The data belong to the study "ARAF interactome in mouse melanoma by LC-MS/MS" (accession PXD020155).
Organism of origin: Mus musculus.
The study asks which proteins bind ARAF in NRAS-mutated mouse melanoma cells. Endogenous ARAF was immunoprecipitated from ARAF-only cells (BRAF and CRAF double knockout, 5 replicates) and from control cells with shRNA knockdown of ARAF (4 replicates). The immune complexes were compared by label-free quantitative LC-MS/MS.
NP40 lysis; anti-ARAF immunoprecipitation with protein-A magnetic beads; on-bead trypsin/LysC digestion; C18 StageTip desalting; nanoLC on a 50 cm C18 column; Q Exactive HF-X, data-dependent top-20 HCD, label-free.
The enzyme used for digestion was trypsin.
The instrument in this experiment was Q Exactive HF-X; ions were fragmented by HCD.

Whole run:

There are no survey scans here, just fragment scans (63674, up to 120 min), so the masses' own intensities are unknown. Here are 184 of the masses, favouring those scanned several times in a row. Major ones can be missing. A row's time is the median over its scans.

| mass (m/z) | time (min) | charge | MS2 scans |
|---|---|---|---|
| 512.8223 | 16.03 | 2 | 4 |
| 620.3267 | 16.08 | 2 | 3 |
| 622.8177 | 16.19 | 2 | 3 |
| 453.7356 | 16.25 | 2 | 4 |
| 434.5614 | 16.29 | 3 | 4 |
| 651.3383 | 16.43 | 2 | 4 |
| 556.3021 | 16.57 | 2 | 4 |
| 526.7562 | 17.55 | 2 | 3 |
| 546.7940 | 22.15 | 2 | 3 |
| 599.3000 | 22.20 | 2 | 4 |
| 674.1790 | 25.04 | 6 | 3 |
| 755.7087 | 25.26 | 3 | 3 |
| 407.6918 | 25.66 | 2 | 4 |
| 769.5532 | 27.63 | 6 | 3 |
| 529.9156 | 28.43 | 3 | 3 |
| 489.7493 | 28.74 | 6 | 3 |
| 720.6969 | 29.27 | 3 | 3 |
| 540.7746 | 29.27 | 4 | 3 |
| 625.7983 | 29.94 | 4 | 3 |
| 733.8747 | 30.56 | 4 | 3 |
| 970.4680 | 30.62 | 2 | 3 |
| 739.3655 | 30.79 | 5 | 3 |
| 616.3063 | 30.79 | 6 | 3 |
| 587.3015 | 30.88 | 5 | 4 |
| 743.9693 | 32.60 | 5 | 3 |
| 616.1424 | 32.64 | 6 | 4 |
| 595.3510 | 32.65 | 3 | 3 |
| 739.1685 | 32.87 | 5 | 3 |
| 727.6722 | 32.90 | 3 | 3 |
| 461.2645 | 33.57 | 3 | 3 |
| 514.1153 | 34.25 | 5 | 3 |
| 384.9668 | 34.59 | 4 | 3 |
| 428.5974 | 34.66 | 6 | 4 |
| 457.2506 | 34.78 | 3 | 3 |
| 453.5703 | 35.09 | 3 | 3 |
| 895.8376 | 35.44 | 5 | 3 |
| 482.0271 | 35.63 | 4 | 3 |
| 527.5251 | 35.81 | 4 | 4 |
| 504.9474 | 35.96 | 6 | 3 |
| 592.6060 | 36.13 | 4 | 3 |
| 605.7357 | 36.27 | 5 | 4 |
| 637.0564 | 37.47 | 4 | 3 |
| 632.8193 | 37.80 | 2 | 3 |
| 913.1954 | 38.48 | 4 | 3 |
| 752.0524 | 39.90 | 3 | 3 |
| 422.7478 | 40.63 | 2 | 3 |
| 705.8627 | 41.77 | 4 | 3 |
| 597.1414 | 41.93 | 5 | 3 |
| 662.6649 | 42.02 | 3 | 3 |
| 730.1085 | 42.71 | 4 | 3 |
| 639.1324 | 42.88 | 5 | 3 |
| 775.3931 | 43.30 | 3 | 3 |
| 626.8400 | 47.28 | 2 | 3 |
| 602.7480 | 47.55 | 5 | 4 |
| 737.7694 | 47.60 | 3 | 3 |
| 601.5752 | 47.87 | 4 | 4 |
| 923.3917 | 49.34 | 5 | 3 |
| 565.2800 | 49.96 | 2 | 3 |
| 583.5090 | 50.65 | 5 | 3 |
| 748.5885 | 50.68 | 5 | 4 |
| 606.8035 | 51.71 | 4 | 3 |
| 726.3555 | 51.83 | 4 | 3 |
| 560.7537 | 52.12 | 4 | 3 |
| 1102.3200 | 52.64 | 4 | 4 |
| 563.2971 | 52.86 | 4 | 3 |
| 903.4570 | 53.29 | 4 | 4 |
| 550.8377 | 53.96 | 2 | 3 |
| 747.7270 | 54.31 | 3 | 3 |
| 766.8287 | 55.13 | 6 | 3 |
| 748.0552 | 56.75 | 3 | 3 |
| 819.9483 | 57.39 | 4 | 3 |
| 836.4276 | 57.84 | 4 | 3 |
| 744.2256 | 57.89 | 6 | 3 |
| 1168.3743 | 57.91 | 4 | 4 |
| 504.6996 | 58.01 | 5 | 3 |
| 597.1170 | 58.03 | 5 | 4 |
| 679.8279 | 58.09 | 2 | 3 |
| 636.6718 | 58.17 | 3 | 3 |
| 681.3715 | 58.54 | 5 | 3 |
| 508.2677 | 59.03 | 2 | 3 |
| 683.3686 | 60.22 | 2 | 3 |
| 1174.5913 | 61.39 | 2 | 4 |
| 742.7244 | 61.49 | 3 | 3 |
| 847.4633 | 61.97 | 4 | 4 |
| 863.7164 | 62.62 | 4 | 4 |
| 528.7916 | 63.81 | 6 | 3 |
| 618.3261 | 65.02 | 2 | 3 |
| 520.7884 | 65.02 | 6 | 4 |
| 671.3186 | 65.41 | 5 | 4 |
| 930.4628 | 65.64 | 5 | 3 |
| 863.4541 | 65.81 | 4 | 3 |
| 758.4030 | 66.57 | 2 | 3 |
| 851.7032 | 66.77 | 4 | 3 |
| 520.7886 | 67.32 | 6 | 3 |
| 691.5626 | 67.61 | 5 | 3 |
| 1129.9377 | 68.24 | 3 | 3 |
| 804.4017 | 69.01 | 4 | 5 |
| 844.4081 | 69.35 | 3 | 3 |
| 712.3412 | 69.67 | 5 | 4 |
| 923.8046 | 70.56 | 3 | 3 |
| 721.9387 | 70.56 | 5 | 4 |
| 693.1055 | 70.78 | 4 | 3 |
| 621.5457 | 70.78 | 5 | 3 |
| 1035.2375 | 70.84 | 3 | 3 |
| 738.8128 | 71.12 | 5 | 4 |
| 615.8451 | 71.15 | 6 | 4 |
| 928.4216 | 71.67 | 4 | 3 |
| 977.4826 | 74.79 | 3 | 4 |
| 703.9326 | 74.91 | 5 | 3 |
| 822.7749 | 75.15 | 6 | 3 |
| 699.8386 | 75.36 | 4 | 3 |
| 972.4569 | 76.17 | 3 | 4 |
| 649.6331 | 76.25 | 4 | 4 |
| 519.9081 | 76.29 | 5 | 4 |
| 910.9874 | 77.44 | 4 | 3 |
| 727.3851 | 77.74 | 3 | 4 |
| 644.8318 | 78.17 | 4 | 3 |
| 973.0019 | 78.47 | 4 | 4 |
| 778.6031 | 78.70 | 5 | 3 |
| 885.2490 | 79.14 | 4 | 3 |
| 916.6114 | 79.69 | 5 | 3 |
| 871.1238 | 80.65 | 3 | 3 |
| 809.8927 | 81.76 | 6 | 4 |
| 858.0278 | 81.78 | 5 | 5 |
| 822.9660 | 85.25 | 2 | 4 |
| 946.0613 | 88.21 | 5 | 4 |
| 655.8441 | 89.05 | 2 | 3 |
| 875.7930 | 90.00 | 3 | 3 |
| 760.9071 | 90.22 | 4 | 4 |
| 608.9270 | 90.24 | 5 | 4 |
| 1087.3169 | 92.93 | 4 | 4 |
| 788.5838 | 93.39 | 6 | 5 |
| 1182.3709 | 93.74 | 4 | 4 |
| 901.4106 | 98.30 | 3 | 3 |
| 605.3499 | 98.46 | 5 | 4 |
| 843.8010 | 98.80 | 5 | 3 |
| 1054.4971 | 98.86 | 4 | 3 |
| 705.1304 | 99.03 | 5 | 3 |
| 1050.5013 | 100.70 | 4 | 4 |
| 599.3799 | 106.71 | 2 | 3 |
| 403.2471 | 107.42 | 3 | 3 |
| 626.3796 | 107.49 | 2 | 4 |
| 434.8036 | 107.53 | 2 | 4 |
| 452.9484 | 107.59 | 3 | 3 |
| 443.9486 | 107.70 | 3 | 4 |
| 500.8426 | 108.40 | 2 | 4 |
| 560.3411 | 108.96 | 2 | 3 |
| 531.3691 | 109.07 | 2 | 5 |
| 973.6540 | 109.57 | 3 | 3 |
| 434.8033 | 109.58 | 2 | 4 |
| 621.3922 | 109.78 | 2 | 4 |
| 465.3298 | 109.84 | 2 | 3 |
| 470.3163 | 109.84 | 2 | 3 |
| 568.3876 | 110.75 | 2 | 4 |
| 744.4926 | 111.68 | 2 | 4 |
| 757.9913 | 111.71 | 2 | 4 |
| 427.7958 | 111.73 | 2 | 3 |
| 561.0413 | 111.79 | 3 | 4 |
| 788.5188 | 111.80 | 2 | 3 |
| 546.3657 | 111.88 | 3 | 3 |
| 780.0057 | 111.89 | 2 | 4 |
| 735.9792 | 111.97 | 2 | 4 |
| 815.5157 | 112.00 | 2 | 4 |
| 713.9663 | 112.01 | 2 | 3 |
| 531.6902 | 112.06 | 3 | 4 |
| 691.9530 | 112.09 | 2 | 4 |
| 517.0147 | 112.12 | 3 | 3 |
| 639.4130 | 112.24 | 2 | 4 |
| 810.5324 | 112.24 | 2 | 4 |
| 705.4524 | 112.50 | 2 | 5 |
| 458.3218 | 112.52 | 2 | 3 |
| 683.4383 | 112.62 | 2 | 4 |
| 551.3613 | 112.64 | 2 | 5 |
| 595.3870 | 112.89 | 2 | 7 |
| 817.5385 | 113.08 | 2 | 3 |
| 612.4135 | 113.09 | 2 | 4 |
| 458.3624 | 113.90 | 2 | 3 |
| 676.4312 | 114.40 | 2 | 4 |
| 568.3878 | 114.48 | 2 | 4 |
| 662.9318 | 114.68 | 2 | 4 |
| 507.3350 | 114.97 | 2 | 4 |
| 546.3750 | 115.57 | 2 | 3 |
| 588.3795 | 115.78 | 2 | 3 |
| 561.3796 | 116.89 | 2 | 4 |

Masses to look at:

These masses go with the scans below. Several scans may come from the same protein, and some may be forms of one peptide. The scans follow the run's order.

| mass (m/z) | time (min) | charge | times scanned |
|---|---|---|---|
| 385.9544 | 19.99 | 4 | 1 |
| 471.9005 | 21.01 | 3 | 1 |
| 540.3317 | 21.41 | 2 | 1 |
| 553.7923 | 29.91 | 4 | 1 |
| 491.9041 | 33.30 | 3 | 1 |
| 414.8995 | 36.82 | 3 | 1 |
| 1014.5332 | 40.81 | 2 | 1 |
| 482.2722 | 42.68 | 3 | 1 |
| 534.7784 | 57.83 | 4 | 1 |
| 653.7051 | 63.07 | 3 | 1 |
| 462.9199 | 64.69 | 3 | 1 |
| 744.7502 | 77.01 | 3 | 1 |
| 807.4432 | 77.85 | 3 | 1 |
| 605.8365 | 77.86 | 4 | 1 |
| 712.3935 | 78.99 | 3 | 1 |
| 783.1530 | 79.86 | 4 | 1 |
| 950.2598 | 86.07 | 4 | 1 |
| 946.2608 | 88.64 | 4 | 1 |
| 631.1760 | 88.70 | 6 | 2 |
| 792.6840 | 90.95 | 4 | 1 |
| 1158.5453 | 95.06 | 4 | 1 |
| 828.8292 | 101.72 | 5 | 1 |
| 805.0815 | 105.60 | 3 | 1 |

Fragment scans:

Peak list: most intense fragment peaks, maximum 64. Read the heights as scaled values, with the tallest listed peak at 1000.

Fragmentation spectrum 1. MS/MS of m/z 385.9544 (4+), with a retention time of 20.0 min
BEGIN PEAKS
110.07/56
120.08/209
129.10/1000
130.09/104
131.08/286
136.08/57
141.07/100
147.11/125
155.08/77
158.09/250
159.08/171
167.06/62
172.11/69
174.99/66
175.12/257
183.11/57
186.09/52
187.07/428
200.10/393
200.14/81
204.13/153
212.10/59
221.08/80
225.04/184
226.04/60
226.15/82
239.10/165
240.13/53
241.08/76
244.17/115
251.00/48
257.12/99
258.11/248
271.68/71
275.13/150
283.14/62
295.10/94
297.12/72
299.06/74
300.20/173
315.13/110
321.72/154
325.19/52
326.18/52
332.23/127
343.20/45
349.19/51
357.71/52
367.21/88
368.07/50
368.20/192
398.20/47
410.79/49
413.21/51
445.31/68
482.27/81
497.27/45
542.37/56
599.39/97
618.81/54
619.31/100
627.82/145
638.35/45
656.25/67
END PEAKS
Identified fragments:
ion	m/z
y1	147.11
y2	204.13
y3	332.23
y4	445.31
y5	542.37
y5^2	271.68
y6	599.39
y6^2	300.20
y7^2	357.71
y12^2	627.82
b2	159.08
y1-18	129.10
y1-17	130.09
y12-18^2	618.81
y12-17^2	619.31
b2-18	141.07
a2	131.08
internal PGQ	283.14
internal GQE-18	297.12
internal GQE	315.13
Best match: SAKPGQEEDGPLKGK
Confidence: confident, 99%
Other contenders: nothing close

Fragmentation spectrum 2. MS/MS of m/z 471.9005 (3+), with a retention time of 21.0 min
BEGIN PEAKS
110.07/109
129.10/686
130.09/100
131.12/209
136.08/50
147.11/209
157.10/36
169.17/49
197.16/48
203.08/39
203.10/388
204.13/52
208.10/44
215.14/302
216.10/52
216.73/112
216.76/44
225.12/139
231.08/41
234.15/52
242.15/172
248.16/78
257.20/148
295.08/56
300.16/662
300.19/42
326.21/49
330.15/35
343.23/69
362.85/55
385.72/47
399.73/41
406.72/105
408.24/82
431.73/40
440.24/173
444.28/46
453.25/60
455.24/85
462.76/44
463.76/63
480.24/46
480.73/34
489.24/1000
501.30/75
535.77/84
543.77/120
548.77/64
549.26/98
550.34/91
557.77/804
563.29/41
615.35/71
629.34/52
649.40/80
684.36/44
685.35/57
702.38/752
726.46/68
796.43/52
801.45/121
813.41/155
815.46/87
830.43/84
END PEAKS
Identified fragments:
ion	m/z
y2	203.10
y3	300.16
b7^2	431.73
b8^2	489.24
b9^2	557.77
b8-18^2	480.24
b8-17^2	480.73
b9-18^2	548.77
b9-17^2	549.26
immonium H	110.07
immonium Y	136.08
Best match: YRSIRGEDHPPS
Confidence: fairly confident, 90%
Other contenders: nothing close

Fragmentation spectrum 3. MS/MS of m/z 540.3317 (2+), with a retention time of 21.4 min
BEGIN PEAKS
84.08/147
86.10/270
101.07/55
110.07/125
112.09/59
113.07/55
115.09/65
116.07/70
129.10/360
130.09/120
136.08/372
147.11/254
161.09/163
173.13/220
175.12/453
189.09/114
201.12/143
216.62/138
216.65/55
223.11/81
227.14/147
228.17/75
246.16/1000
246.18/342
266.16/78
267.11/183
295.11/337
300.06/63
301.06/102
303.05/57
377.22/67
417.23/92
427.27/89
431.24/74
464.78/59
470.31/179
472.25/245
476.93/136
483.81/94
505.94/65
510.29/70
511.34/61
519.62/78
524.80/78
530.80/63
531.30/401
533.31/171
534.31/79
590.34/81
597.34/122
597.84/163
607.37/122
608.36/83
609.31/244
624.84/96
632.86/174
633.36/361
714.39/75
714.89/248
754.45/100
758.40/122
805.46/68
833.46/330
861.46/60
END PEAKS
Identified fragments:
ion	m/z
y1	147.11
y2	246.18
y4	511.34
y6	754.45
y7^2	427.27
y8^2	483.81
b2	227.14
y1-18	129.10
y1-17	130.09
y2-18	228.17
immonium K-17	84.08
immonium L/I	86.10
immonium H	110.07
Best match: (+42.01)-ALVDKHKVK
Confidence: confident, 99%
Other contenders: nothing close

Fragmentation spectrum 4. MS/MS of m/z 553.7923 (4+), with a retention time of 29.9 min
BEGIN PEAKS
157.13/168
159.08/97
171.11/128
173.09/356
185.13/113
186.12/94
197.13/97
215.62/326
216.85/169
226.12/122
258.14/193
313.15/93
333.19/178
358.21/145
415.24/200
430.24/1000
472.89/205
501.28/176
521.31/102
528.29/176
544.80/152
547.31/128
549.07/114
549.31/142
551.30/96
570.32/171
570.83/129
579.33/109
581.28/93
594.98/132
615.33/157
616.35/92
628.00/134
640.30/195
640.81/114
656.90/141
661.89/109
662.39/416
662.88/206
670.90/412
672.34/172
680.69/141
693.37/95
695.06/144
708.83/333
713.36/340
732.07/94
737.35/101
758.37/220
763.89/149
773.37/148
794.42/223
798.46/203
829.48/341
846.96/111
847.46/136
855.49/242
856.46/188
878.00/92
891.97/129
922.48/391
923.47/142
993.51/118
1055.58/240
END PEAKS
Identified fragments:
ion	m/z
y7	829.48
y7^2	415.24
y9	1055.58
y9^2	528.29
y13^2	713.36
y14^2	763.89
y16^2	856.46
y17^2	891.97
y17^3	594.98
y18^3	628.00
y20^3	680.69
b2	173.09
y6-17^2	358.21
y16-18^2	847.46
b4-18	313.15
internal SAV	258.14
Best match: TASAVAGKTPDASPEPKDQTLK
Confidence: fairly confident, 90%
Other contenders: nothing close

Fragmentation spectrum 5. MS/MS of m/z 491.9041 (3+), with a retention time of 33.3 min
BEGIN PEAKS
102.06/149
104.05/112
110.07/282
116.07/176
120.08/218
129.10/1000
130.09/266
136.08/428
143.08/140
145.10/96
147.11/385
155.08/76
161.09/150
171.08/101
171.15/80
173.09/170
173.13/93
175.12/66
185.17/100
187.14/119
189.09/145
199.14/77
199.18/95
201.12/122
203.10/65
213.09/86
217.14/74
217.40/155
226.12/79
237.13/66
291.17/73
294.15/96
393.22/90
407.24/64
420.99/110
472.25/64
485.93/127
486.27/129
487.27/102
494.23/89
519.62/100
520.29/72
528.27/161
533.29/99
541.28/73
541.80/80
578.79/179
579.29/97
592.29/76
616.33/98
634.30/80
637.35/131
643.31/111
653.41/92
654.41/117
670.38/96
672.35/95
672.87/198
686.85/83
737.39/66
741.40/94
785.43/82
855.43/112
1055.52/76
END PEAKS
Identified fragments:
ion	m/z
y1	147.11
y6	741.40
y9	1055.52
y9^2	528.27
y10^2	578.79
y11^2	643.31
b2	189.09
y1-18	129.10
y1-17	130.09
y4-17	520.29
y11-18^2	634.30
b2-18	171.08
a2	161.09
immonium E	102.06
immonium F	120.08
Best match: STETAENGFRSFK
Confidence: confident, 99%
Other contenders: nothing close

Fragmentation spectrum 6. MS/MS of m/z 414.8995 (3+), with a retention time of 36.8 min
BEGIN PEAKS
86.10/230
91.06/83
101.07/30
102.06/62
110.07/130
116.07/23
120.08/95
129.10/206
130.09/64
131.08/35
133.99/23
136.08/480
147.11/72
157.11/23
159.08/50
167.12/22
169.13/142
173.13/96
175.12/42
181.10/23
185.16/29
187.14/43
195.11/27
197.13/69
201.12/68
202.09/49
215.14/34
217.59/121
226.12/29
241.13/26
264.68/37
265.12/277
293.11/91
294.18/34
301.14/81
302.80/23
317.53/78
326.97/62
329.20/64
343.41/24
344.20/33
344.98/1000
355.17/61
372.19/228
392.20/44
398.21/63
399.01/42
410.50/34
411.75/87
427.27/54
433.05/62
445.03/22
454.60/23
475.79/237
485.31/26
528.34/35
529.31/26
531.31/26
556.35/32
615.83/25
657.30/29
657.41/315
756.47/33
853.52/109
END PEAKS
Identified fragments:
ion	m/z
y1	147.11
y6	657.41
y6^2	329.20
y7	756.47
y8	853.52
y8^2	427.27
y9^2	475.79
y9^3	317.53
b2	293.11
y1-18	129.10
y1-17	130.09
y10-18^2	531.31
a2	265.12
internal PPV	294.18
immonium E	102.06
immonium Y	136.08
Best match: YEPPVPTRVGK
Confidence: confident, 99%
Other contenders: nothing close

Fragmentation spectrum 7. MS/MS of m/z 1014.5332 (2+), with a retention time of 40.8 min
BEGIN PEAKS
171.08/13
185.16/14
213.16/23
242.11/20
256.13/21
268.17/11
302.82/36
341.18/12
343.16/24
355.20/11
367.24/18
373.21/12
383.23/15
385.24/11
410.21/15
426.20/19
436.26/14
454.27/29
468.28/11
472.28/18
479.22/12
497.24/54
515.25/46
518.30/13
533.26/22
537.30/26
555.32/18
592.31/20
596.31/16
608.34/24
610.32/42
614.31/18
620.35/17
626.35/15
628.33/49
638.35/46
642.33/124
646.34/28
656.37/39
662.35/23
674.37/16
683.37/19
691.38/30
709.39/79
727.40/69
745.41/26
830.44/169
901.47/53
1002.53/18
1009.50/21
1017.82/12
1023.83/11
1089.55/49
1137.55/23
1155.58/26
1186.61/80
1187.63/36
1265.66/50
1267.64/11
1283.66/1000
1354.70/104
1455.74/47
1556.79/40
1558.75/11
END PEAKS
Identified fragments:
ion	m/z
y5	518.30
y7	662.35
y9	830.44
y10	901.47
y11	1002.53
y12	1089.55
y13	1186.61
y14	1283.66
y14^2	642.33
y15	1354.70
y16	1455.74
y17	1556.79
b2	213.16
b5	472.28
b7	674.37
b8	745.41
y14-18	1265.66
b4-18	383.23
b5-18	454.27
b6-18	555.32
b7-18	656.37
b8-18	727.40
a2	185.16
internal TAPA	341.18
Best match: LVSTATTAPPSTAPAGSGSVQK
Confidence: confident, 99%
Other contenders: nothing close

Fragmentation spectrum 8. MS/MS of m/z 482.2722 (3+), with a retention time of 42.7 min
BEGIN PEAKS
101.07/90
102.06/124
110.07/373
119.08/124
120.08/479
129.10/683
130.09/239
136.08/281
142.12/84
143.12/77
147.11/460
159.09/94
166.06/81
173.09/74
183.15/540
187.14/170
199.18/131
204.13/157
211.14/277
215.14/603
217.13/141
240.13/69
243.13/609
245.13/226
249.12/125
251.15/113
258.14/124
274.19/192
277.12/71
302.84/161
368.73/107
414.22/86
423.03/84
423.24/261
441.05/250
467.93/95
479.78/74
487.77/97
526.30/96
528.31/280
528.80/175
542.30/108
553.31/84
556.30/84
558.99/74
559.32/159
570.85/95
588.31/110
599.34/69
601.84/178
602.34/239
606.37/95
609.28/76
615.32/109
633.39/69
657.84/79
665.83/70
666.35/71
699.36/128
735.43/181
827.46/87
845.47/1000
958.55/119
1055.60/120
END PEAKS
Identified fragments:
ion	m/z
y1	147.11
y5	633.39
y7	845.47
y7^2	423.24
y8	958.55
y8^2	479.78
y9	1055.60
y9^2	528.31
y10^2	601.84
b2	243.13
y1-18	129.10
y1-17	130.09
y7-18	827.46
y11-17^2	657.84
a2	215.14
immonium E	102.06
immonium F	120.08
y10^2 13C	602.34
Best match: IEFPLPDEKTKK
Confidence: confident, 99%
Other contenders: nothing close

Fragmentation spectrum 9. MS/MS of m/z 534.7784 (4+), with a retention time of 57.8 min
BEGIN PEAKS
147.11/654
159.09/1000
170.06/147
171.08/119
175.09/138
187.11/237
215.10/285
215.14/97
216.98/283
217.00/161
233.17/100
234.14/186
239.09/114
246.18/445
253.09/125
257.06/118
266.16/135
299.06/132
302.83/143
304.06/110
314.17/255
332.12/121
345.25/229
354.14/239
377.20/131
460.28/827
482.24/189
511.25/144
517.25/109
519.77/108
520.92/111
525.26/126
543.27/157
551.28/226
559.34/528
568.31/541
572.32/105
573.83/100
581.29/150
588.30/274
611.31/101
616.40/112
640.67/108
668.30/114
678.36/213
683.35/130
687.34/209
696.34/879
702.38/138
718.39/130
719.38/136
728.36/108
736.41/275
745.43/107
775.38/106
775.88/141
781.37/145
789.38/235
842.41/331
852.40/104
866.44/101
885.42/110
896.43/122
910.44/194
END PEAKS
Identified fragments:
ion	m/z
y1	147.11
y2	246.18
y3	345.25
y4	460.28
y5	559.34
y6	745.43
y11^2	678.36
y16^3	640.67
b3	354.14
b4	482.24
b6	668.30
b12^2	696.34
b13^2	789.38
b15^2	896.43
y9-17^2	543.27
b12-18^2	687.34
internal VD-28	187.11
internal VD	215.10
internal DH	253.09
internal HK	266.16
internal VDV	314.17
internal PRGWN	611.31
immonium W	159.09
Best match: TDHKGELPRGWNWVDVVK
Confidence: confident, 99%
Other contenders: nothing close

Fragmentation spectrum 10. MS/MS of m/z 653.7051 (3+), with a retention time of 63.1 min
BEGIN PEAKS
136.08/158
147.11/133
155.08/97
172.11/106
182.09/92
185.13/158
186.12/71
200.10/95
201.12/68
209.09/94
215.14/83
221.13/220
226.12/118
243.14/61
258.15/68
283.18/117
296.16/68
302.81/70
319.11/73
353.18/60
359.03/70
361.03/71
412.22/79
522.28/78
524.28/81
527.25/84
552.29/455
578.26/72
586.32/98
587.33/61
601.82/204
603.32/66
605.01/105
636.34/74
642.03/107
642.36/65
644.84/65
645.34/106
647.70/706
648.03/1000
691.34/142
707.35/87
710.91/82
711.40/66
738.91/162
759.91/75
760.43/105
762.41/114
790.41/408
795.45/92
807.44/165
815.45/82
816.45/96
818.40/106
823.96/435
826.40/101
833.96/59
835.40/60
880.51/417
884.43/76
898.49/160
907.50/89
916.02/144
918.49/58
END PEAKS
Identified fragments:
ion	m/z
y1	147.11
y12^2	738.91
y13^2	795.45
y14^2	823.96
y15^2	880.51
y16^2	916.02
b2	200.10
y2-18	258.15
y14-17^2	815.45
b2-18	182.09
b3-17	296.16
b4-17	353.18
b14-17^2	760.43
b15-17^2	833.96
b16-17^2	898.49
a2	172.11
precursor-18^3	647.70
precursor-17^3	648.03
internal AI	185.13
Best match: QAIGIALETRRLDVFEK
Confidence: fairly confident, 90%
Other contenders: nothing close

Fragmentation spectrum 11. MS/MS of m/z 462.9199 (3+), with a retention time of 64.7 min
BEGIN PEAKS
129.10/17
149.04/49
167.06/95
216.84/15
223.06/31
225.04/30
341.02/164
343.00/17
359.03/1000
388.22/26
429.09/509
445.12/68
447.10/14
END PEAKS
Identified fragments:
ion	m/z
y4	388.22
y1-18	129.10
Best match: VKIM(+15.99)LPWDPSGK
Confidence: tentative, 60%
Other contenders: nothing close

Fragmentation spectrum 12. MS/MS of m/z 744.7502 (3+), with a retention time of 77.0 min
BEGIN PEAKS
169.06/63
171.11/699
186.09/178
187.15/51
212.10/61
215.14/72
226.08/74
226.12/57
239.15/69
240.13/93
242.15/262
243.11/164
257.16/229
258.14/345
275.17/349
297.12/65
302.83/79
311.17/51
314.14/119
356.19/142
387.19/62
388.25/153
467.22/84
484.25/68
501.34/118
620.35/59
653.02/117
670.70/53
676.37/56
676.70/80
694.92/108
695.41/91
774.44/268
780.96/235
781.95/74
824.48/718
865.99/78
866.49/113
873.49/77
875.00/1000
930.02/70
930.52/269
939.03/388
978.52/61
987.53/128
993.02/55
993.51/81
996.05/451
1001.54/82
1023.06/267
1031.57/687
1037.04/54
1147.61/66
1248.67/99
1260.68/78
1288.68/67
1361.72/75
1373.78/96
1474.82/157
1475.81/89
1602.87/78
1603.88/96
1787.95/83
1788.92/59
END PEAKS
Identified fragments:
ion	m/z
y2	275.17
y3	388.25
y4	501.34
y7	774.44
y12^2	694.92
y14^2	780.96
y15^2	824.48
y16^2	875.00
y17^2	939.03
y18^2	996.05
y19^2	1031.57
b2	171.11
b3	242.15
b4	356.19
b5	484.25
b16	1602.87
y2-18	257.16
y2-17	258.14
y16-18^2	865.99
y16-17^2	866.49
y17-18^2	930.02
y17-17^2	930.52
y18-17^2	987.53
y19-17^2	1023.06
b5-17	467.22
internal AN	186.09
internal NQ	243.11
internal ANQ	314.14
internal GSEL	387.19
Best match: AVANQTSATFLRVVGSELIQK
Confidence: confident, 99%
Other contenders: nothing close

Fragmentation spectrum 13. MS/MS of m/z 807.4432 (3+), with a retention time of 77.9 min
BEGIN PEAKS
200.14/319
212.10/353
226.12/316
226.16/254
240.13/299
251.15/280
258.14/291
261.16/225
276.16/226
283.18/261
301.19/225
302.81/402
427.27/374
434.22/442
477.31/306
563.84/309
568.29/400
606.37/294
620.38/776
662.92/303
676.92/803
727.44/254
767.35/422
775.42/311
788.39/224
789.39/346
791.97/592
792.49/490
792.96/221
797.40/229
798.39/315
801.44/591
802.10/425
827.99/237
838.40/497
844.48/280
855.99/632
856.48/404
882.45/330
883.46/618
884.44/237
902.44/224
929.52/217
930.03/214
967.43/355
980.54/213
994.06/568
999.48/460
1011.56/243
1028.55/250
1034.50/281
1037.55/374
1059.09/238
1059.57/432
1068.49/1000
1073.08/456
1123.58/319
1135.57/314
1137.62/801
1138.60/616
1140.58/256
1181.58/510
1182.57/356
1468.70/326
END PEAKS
Identified fragments:
ion	m/z
y2	276.16
y4	434.22
y7	767.35
y8	838.40
y9	967.43
y10	1068.49
y11	1181.58
y14	1468.70
y17^2	883.46
b7^2	427.27
b10^2	563.84
b11^2	620.38
b12^2	676.92
b13^2	727.44
b14^2	791.97
b16^2	855.99
b17^2	929.52
b18^2	994.06
b19^2	1037.55
b20^2	1073.08
b21^2	1137.62
y2-18	258.14
y21-18^2	1123.58
b19-18^2	1028.55
precursor-18^3	801.44
Best match: RRTLQVVVSSLLTEAGFESAEK
Confidence: confident, 99%
Other contenders: nothing close

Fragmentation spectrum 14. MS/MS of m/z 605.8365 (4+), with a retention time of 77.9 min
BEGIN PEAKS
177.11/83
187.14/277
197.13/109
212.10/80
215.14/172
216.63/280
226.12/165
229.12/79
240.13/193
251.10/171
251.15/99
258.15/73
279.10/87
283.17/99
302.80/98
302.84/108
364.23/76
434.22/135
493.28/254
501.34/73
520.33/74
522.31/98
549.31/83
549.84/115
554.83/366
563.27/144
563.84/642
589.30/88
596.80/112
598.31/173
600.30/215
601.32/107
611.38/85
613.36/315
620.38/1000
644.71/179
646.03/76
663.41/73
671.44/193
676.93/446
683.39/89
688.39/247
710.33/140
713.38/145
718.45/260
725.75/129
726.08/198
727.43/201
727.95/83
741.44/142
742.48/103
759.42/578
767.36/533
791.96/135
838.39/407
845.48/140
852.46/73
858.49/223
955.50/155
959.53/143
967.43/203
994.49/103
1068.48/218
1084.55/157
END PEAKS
The same neutral mass as scan 13, at another charge and at about the same time. The peaks in common include scan 13's b12^2, b13^2, b14^2, y4, y7, y8, y9 and y10.
Identified fragments:
ion	m/z
y4	434.22
y5	563.27
y6	710.33
y7	767.36
y8	838.39
y9	967.43
y10	1068.48
b9^2	520.33
b10^2	563.84
b11^2	620.38
b12^2	676.93
b13^2	727.43
b14^2	791.96
y2-18	258.15
b10-18^2	554.83
b11-18^2	611.38
b13-18^2	718.45
precursor-18^4	601.32
internal TL-28	187.14
internal TL-18	197.13
internal TL	215.14
Best match: RRTLQVVVSSLLTEAGFESAEK
Confidence: fairly confident, 90%
Other contenders: nothing close

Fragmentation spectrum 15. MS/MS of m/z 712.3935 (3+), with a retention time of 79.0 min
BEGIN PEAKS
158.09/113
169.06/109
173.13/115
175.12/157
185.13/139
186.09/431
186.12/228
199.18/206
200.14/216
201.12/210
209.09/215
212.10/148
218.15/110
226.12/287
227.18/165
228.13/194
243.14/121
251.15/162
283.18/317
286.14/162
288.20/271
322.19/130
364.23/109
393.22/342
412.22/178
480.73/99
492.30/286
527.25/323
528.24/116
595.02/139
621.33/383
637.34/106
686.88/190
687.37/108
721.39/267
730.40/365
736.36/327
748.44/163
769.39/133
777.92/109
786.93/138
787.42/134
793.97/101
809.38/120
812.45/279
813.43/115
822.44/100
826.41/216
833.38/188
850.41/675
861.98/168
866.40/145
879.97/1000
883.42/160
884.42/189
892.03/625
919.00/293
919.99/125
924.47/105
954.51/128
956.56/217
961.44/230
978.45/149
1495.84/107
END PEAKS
Identified fragments:
ion	m/z
y2	218.15
y14^2	812.45
y15^2	861.98
y16^2	919.00
b2	186.09
b8	826.41
y2-18	200.14
y2-17	201.12
b2-17	169.06
b8-17	809.38
a2	158.09
Best match: ANINVENAFFTLARDIKAK
Confidence: fairly confident, 90%
Other contenders: nothing close
Looks chimeric with: IASDGLKGRVFEVSLADLQNDEVAFR (4+, m/z 713.12): y1 175.12, b2 185.13, y2 322.19, y3 393.22, y4 492.30, y5 621.33, y6 736.36, y7 850.41

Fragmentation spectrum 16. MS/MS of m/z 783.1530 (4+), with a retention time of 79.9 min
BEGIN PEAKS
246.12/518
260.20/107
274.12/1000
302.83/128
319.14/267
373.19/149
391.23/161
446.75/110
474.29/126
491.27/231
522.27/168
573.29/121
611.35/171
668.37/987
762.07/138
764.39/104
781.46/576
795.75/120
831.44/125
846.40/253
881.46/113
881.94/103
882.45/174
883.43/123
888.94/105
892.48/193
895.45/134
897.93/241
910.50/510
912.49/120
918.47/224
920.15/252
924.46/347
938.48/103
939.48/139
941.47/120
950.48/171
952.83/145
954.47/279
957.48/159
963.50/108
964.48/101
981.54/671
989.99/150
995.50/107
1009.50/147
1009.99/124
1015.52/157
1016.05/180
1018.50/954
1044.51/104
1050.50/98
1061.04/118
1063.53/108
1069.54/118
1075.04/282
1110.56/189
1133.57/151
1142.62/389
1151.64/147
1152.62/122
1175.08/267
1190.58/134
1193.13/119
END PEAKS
Identified fragments:
ion	m/z
y2	260.20
y4	474.29
y5	611.35
y6	668.37
y7	781.46
y7^2	391.23
y8	910.50
y9	981.54
y9^2	491.27
y11	1151.64
y21^2	1142.62
y21^3	762.07
y22^2	1193.13
y22^3	795.75
y24^3	881.46
y26^3	952.83
b2	274.12
b3	373.19
b7	846.40
b15^2	897.93
b16^2	954.47
b17^2	989.99
b18^2	1018.50
b19^2	1075.04
b20^2	1110.56
b21^2	1175.08
b25^3	924.46
b26^3	957.48
y8-18	892.48
y8-18^2	446.75
b18-18^2	1009.50
b18-17^2	1009.99
a2	246.12
internal TTRY	522.27
Best match: SWVDEKTPWTTRYGSIAGLAELGHDVIK
Confidence: confident, 99%
Other contenders: nothing close

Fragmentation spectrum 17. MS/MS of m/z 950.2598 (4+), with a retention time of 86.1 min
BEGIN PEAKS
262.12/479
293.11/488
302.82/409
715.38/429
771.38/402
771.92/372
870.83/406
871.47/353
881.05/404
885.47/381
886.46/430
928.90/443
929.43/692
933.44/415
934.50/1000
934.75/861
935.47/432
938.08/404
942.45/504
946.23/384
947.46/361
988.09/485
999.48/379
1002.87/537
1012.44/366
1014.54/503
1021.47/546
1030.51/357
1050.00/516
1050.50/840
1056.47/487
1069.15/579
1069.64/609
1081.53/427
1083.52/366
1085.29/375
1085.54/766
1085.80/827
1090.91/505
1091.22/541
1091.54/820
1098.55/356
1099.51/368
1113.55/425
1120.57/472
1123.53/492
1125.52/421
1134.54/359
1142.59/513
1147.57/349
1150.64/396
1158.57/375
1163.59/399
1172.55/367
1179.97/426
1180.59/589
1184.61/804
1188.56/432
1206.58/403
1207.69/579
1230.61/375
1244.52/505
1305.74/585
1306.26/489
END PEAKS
Identified fragments:
ion	m/z
y17^2	938.08
y19^2	1069.15
y20^2	1150.64
y21^2	1207.69
y23^2	1305.74
y23^3	870.83
y27^3	1002.87
y32^3	1184.61
Best match: FVDGLM(+15.99)IHSGDPVNYYVDTAVRHVLLRQGVLGIK
Confidence: tentative, 60%
Other contenders: nothing close

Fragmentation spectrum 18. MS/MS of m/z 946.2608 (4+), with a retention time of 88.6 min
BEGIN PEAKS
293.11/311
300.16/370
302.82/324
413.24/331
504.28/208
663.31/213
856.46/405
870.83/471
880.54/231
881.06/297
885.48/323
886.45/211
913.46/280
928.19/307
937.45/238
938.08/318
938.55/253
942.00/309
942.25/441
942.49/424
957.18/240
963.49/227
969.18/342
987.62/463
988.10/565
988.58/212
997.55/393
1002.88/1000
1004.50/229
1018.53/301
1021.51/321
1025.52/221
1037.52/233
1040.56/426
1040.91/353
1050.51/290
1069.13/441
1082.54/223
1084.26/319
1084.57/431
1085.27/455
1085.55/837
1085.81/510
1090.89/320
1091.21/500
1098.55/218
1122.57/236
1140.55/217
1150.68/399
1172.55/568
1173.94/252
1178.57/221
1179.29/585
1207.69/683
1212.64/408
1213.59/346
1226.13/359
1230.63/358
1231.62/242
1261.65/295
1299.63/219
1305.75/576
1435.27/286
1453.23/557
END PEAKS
Identified fragments:
ion	m/z
y16^2	880.54
y17^2	938.08
y18^2	987.62
y19^2	1069.13
y20^2	1150.68
y21^2	1207.69
y23^2	1305.75
y23^3	870.83
y25^3	928.19
y26^2	1435.27
y26^3	957.18
y27^3	1002.88
y28^3	1040.56
y29^3	1084.26
y32^3	1179.29
b6	663.31
b8	913.46
b11	1172.55
b33^3	1212.64
precursor-17^4	942.00
precursor-17^4 13C	942.25
precursor-17^4 13C2	942.49
Best match: FVDGLMIHSGDPVNYYVDTAVRHVLLRQGVLGIK
Confidence: fairly confident, 90%
Other contenders: nothing close

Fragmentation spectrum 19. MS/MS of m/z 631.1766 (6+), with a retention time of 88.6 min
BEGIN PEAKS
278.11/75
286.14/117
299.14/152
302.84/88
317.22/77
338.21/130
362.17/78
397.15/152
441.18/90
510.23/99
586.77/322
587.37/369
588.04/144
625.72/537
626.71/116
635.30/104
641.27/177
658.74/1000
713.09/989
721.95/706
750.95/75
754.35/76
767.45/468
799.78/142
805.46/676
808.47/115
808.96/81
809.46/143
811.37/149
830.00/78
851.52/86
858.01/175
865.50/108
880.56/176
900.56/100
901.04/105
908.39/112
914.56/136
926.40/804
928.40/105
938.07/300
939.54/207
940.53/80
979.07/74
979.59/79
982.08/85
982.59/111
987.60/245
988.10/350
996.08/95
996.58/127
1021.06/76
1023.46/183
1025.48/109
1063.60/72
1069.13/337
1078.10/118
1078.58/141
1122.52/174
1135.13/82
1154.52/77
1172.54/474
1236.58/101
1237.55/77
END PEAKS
The same neutral mass as scan 18, at another charge and at about the same time. Shared peaks include that scan's b11, y16^2, y17^2, y18^2 and y19^2.
Identified fragments:
ion	m/z
y3	317.22
y16^2	880.56
y16^3	587.37
y17^2	938.07
y17^3	625.72
y18^2	987.60
y18^3	658.74
y19^2	1069.13
y19^3	713.09
y20^3	767.45
y21^3	805.46
b3	362.17
b11	1172.54
b11^2	586.77
b12^2	635.30
b11-18	1154.52
internal NY	278.11
internal DGL	286.14
internal HSGD	397.15
internal NYY	441.18
y18^2 13C	988.10
Best match: FVDGLMIHSGDPVNYYVDTAVRHVLLRQGVLGIK
Confidence: fairly confident, 90%
Other contenders: nothing close

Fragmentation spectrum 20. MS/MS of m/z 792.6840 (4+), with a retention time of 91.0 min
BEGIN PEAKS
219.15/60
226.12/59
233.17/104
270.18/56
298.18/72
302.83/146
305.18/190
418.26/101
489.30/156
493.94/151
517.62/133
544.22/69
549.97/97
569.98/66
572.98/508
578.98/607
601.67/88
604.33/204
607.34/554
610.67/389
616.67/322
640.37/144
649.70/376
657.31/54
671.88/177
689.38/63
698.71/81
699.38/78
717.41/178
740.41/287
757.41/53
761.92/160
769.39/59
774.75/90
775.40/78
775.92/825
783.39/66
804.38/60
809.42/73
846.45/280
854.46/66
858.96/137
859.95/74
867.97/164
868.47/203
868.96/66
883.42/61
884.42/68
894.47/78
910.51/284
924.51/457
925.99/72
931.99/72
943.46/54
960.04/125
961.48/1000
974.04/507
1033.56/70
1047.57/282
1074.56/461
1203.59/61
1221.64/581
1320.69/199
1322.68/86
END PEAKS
Identified fragments:
ion	m/z
y3	305.18
y4	418.26
y5	489.30
y6	604.33
y7	717.41
y8	846.45
y9	961.48
y10	1074.56
y11	1221.64
y12	1320.69
b11^2	671.88
b12^2	740.41
b12^3	493.94
b13^2	775.92
b13^3	517.62
b14^3	549.97
b15^2	867.97
b15^3	578.98
b16^2	924.51
b16^3	616.67
b17^2	974.04
b17^3	649.70
b18^2	1047.57
b18^3	698.71
b20^3	774.75
y9-18	943.46
b15-18^2	858.96
internal PSI	298.18
b15^2 13C	868.47
Best match: LVRELFRVAEEHAPSIVFIDEIDAIGTK
Confidence: confident, 99%
Other contenders: nothing close

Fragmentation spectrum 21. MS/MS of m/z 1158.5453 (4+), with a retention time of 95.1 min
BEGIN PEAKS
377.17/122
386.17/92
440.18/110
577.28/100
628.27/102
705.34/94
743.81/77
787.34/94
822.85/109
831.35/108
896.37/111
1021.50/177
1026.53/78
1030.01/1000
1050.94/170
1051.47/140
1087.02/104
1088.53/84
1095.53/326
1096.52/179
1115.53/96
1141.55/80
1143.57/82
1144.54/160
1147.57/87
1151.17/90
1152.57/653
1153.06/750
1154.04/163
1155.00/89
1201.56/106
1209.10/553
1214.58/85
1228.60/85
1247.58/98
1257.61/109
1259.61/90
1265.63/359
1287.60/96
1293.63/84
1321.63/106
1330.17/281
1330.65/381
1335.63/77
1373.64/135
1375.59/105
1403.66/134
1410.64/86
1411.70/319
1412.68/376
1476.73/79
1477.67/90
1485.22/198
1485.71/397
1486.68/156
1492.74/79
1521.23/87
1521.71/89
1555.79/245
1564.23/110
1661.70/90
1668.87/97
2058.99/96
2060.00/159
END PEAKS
Identified fragments: no assignments
Best match: not identified

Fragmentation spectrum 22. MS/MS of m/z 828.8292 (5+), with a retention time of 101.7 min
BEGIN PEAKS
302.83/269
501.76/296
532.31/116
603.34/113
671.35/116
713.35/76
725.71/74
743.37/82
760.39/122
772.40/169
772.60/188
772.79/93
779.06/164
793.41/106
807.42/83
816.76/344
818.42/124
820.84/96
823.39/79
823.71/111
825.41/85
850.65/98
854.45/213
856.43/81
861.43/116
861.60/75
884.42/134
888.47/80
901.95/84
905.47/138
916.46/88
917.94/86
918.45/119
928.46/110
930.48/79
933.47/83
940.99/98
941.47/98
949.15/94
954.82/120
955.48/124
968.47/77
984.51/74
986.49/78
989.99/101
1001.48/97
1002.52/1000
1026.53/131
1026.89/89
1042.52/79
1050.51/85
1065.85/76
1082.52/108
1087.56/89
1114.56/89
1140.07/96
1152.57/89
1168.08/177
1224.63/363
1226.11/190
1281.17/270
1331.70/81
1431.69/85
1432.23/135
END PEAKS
Identified fragments:
ion	m/z
y5	532.31
y9	905.47
y10	1002.52
y10^2	501.76
b11^2	713.35
b14^2	884.42
b19^2	1168.08
b19^3	779.06
b20^2	1224.63
b20^3	816.76
b21^2	1281.17
b21^3	854.45
b24^3	954.82
y10-18	984.51
Best match: FDHLEEHLEKFVENIRQLGIIVSDFQPSSQAGLSQK isolated at M+1
Confidence: fairly confident, 85%
Other contenders: nothing close

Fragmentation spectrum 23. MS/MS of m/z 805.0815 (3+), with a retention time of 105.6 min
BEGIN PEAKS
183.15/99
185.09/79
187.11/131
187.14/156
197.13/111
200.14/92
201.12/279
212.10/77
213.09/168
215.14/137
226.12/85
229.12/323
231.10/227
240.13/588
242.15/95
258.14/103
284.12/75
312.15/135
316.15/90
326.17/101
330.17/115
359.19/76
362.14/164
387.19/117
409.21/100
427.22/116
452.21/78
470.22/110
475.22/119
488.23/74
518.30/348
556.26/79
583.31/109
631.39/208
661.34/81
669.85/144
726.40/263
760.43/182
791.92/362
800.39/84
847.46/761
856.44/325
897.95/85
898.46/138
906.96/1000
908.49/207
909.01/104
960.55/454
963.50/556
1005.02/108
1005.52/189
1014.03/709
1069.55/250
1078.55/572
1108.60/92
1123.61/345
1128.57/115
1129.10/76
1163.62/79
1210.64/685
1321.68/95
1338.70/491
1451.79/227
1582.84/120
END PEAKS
Identified fragments:
ion	m/z
y5	518.30
y6	631.39
y7	760.43
y8	847.46
y9	960.55
y10	1123.61
y11	1210.64
y12	1338.70
y12^2	669.85
y13	1451.79
y13^2	726.40
y14	1582.84
y14^2	791.92
y15^2	856.44
y16^2	906.96
y17^2	963.50
y18^2	1014.03
y19^2	1078.55
b3	258.14
b4	387.19
b5	488.23
y2-18	200.14
y2-17	201.12
y12-17	1321.68
y12-17^2	661.34
y16-18^2	897.95
y18-18^2	1005.02
y18-17^2	1005.52
y19-18^2	1069.55
b3-18	240.13
b5-18	470.22
b6-18	583.31
a4	359.19
internal SV	187.11
internal TL-28	187.14
internal TL-18	197.13
internal ET-18	213.09
internal TL	215.14
internal VE	229.12
internal ET	231.10
internal LQ	242.15
internal VET-18	312.15
internal SVE	316.15
internal VET	330.17
internal TEM	362.14
internal LTEM	475.22
Best match: ASVETLTEMLQSYISEIGRSAK
Confidence: confident, 99%
Other contenders: nothing close

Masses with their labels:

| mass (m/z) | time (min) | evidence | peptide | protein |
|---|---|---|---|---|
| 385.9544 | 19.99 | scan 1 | SAKPGQEEDGPLKGK | Taf6 |
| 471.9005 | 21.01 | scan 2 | YRSIRGEDHPPS | Med10 |
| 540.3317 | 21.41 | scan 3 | (+42.01)-ALVDKHKVK | Ctbp2 |
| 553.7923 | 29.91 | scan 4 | TASAVAGKTPDASPEPKDQTLK | Psmd1 |
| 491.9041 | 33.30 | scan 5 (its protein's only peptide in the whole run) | STETAENGFRSFK | Axin2 (rests on one peptide) |
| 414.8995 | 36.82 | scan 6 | YEPPVPTRVGK | Psmc1 |
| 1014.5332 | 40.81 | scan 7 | LVSTATTAPPSTAPAGSGSVQK | Taf6 |
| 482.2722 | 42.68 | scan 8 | IEFPLPDEKTKK | Psmc1 |
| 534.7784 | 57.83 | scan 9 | TDHKGELPRGWNWVDVVK | Rwdd4 |
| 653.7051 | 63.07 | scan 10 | QAIGIALETRRLDVFEK | Psmd1 |
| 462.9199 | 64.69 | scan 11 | VKIM(+15.99)LPWDPSGK (uncertain) | Rps3, if the peptide is right |
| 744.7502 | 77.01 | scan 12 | AVANQTSATFLRVVGSELIQK | Psmc1 |
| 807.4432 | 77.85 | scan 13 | RRTLQVVVSSLLTEAGFESAEK | Taf8 |
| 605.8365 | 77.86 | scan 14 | RRTLQVVVSSLLTEAGFESAEK | Taf8 |
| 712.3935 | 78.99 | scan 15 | ANINVENAFFTLARDIKAK | Rab8a |
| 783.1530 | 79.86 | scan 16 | SWVDEKTPWTTRYGSIAGLAELGHDVIK | Taf6 |
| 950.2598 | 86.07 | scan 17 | FVDGLM(+15.99)IHSGDPVNYYVDTAVRHVLLRQGVLGIK (uncertain) | Rps3, if the peptide is right |
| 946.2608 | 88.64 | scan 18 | FVDGLMIHSGDPVNYYVDTAVRHVLLRQGVLGIK | Rps3 |
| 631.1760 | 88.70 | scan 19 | FVDGLMIHSGDPVNYYVDTAVRHVLLRQGVLGIK | Rps3 |
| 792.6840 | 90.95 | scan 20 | LVRELFRVAEEHAPSIVFIDEIDAIGTK | Psmc1 |
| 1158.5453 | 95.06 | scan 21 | unknown | - |
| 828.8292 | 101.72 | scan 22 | FDHLEEHLEKFVENIRQLGIIVSDFQPSSQAGLSQK isolated at M+1 | Med10 |
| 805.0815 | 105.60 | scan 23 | ASVETLTEMLQSYISEIGRSAK | Taf8 |

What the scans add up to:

- Scans 1, 7 and 16: 3 peptides of Transcription initiation factor TFIID subunit 6 (Taf6, Q62311). These scans cover residues 167-181, 362-389 and 584-605 of its 678 residues.
- Scans 2 and 22: 2 peptides of Mediator of RNA polymerase II transcription subunit 10 (Med10, Q9CXU0). These scans cover residues 5-40 and 124-135 of its 135 residues.
- Scans 4 and 10: 2 peptides of 26S proteasome non-ATPase regulatory subunit 1 (Psmd1, Q3TXS7). These scans cover residues 149-165 and 303-324 of its 953 residues.
- Scans 6, 8, 12 and 20: 4 peptides of 26S proteasome regulatory subunit 4 (Psmc1, P62192). These scans cover residues 25-35, 238-258, 266-293 and 351-362 of its 440 residues.
- Scans 13, 14 and 23: 2 peptides of Transcription initiation factor TFIID subunit 8 (Taf8, Q9EQH4). These scans cover residues 32-75 of its 308 residues.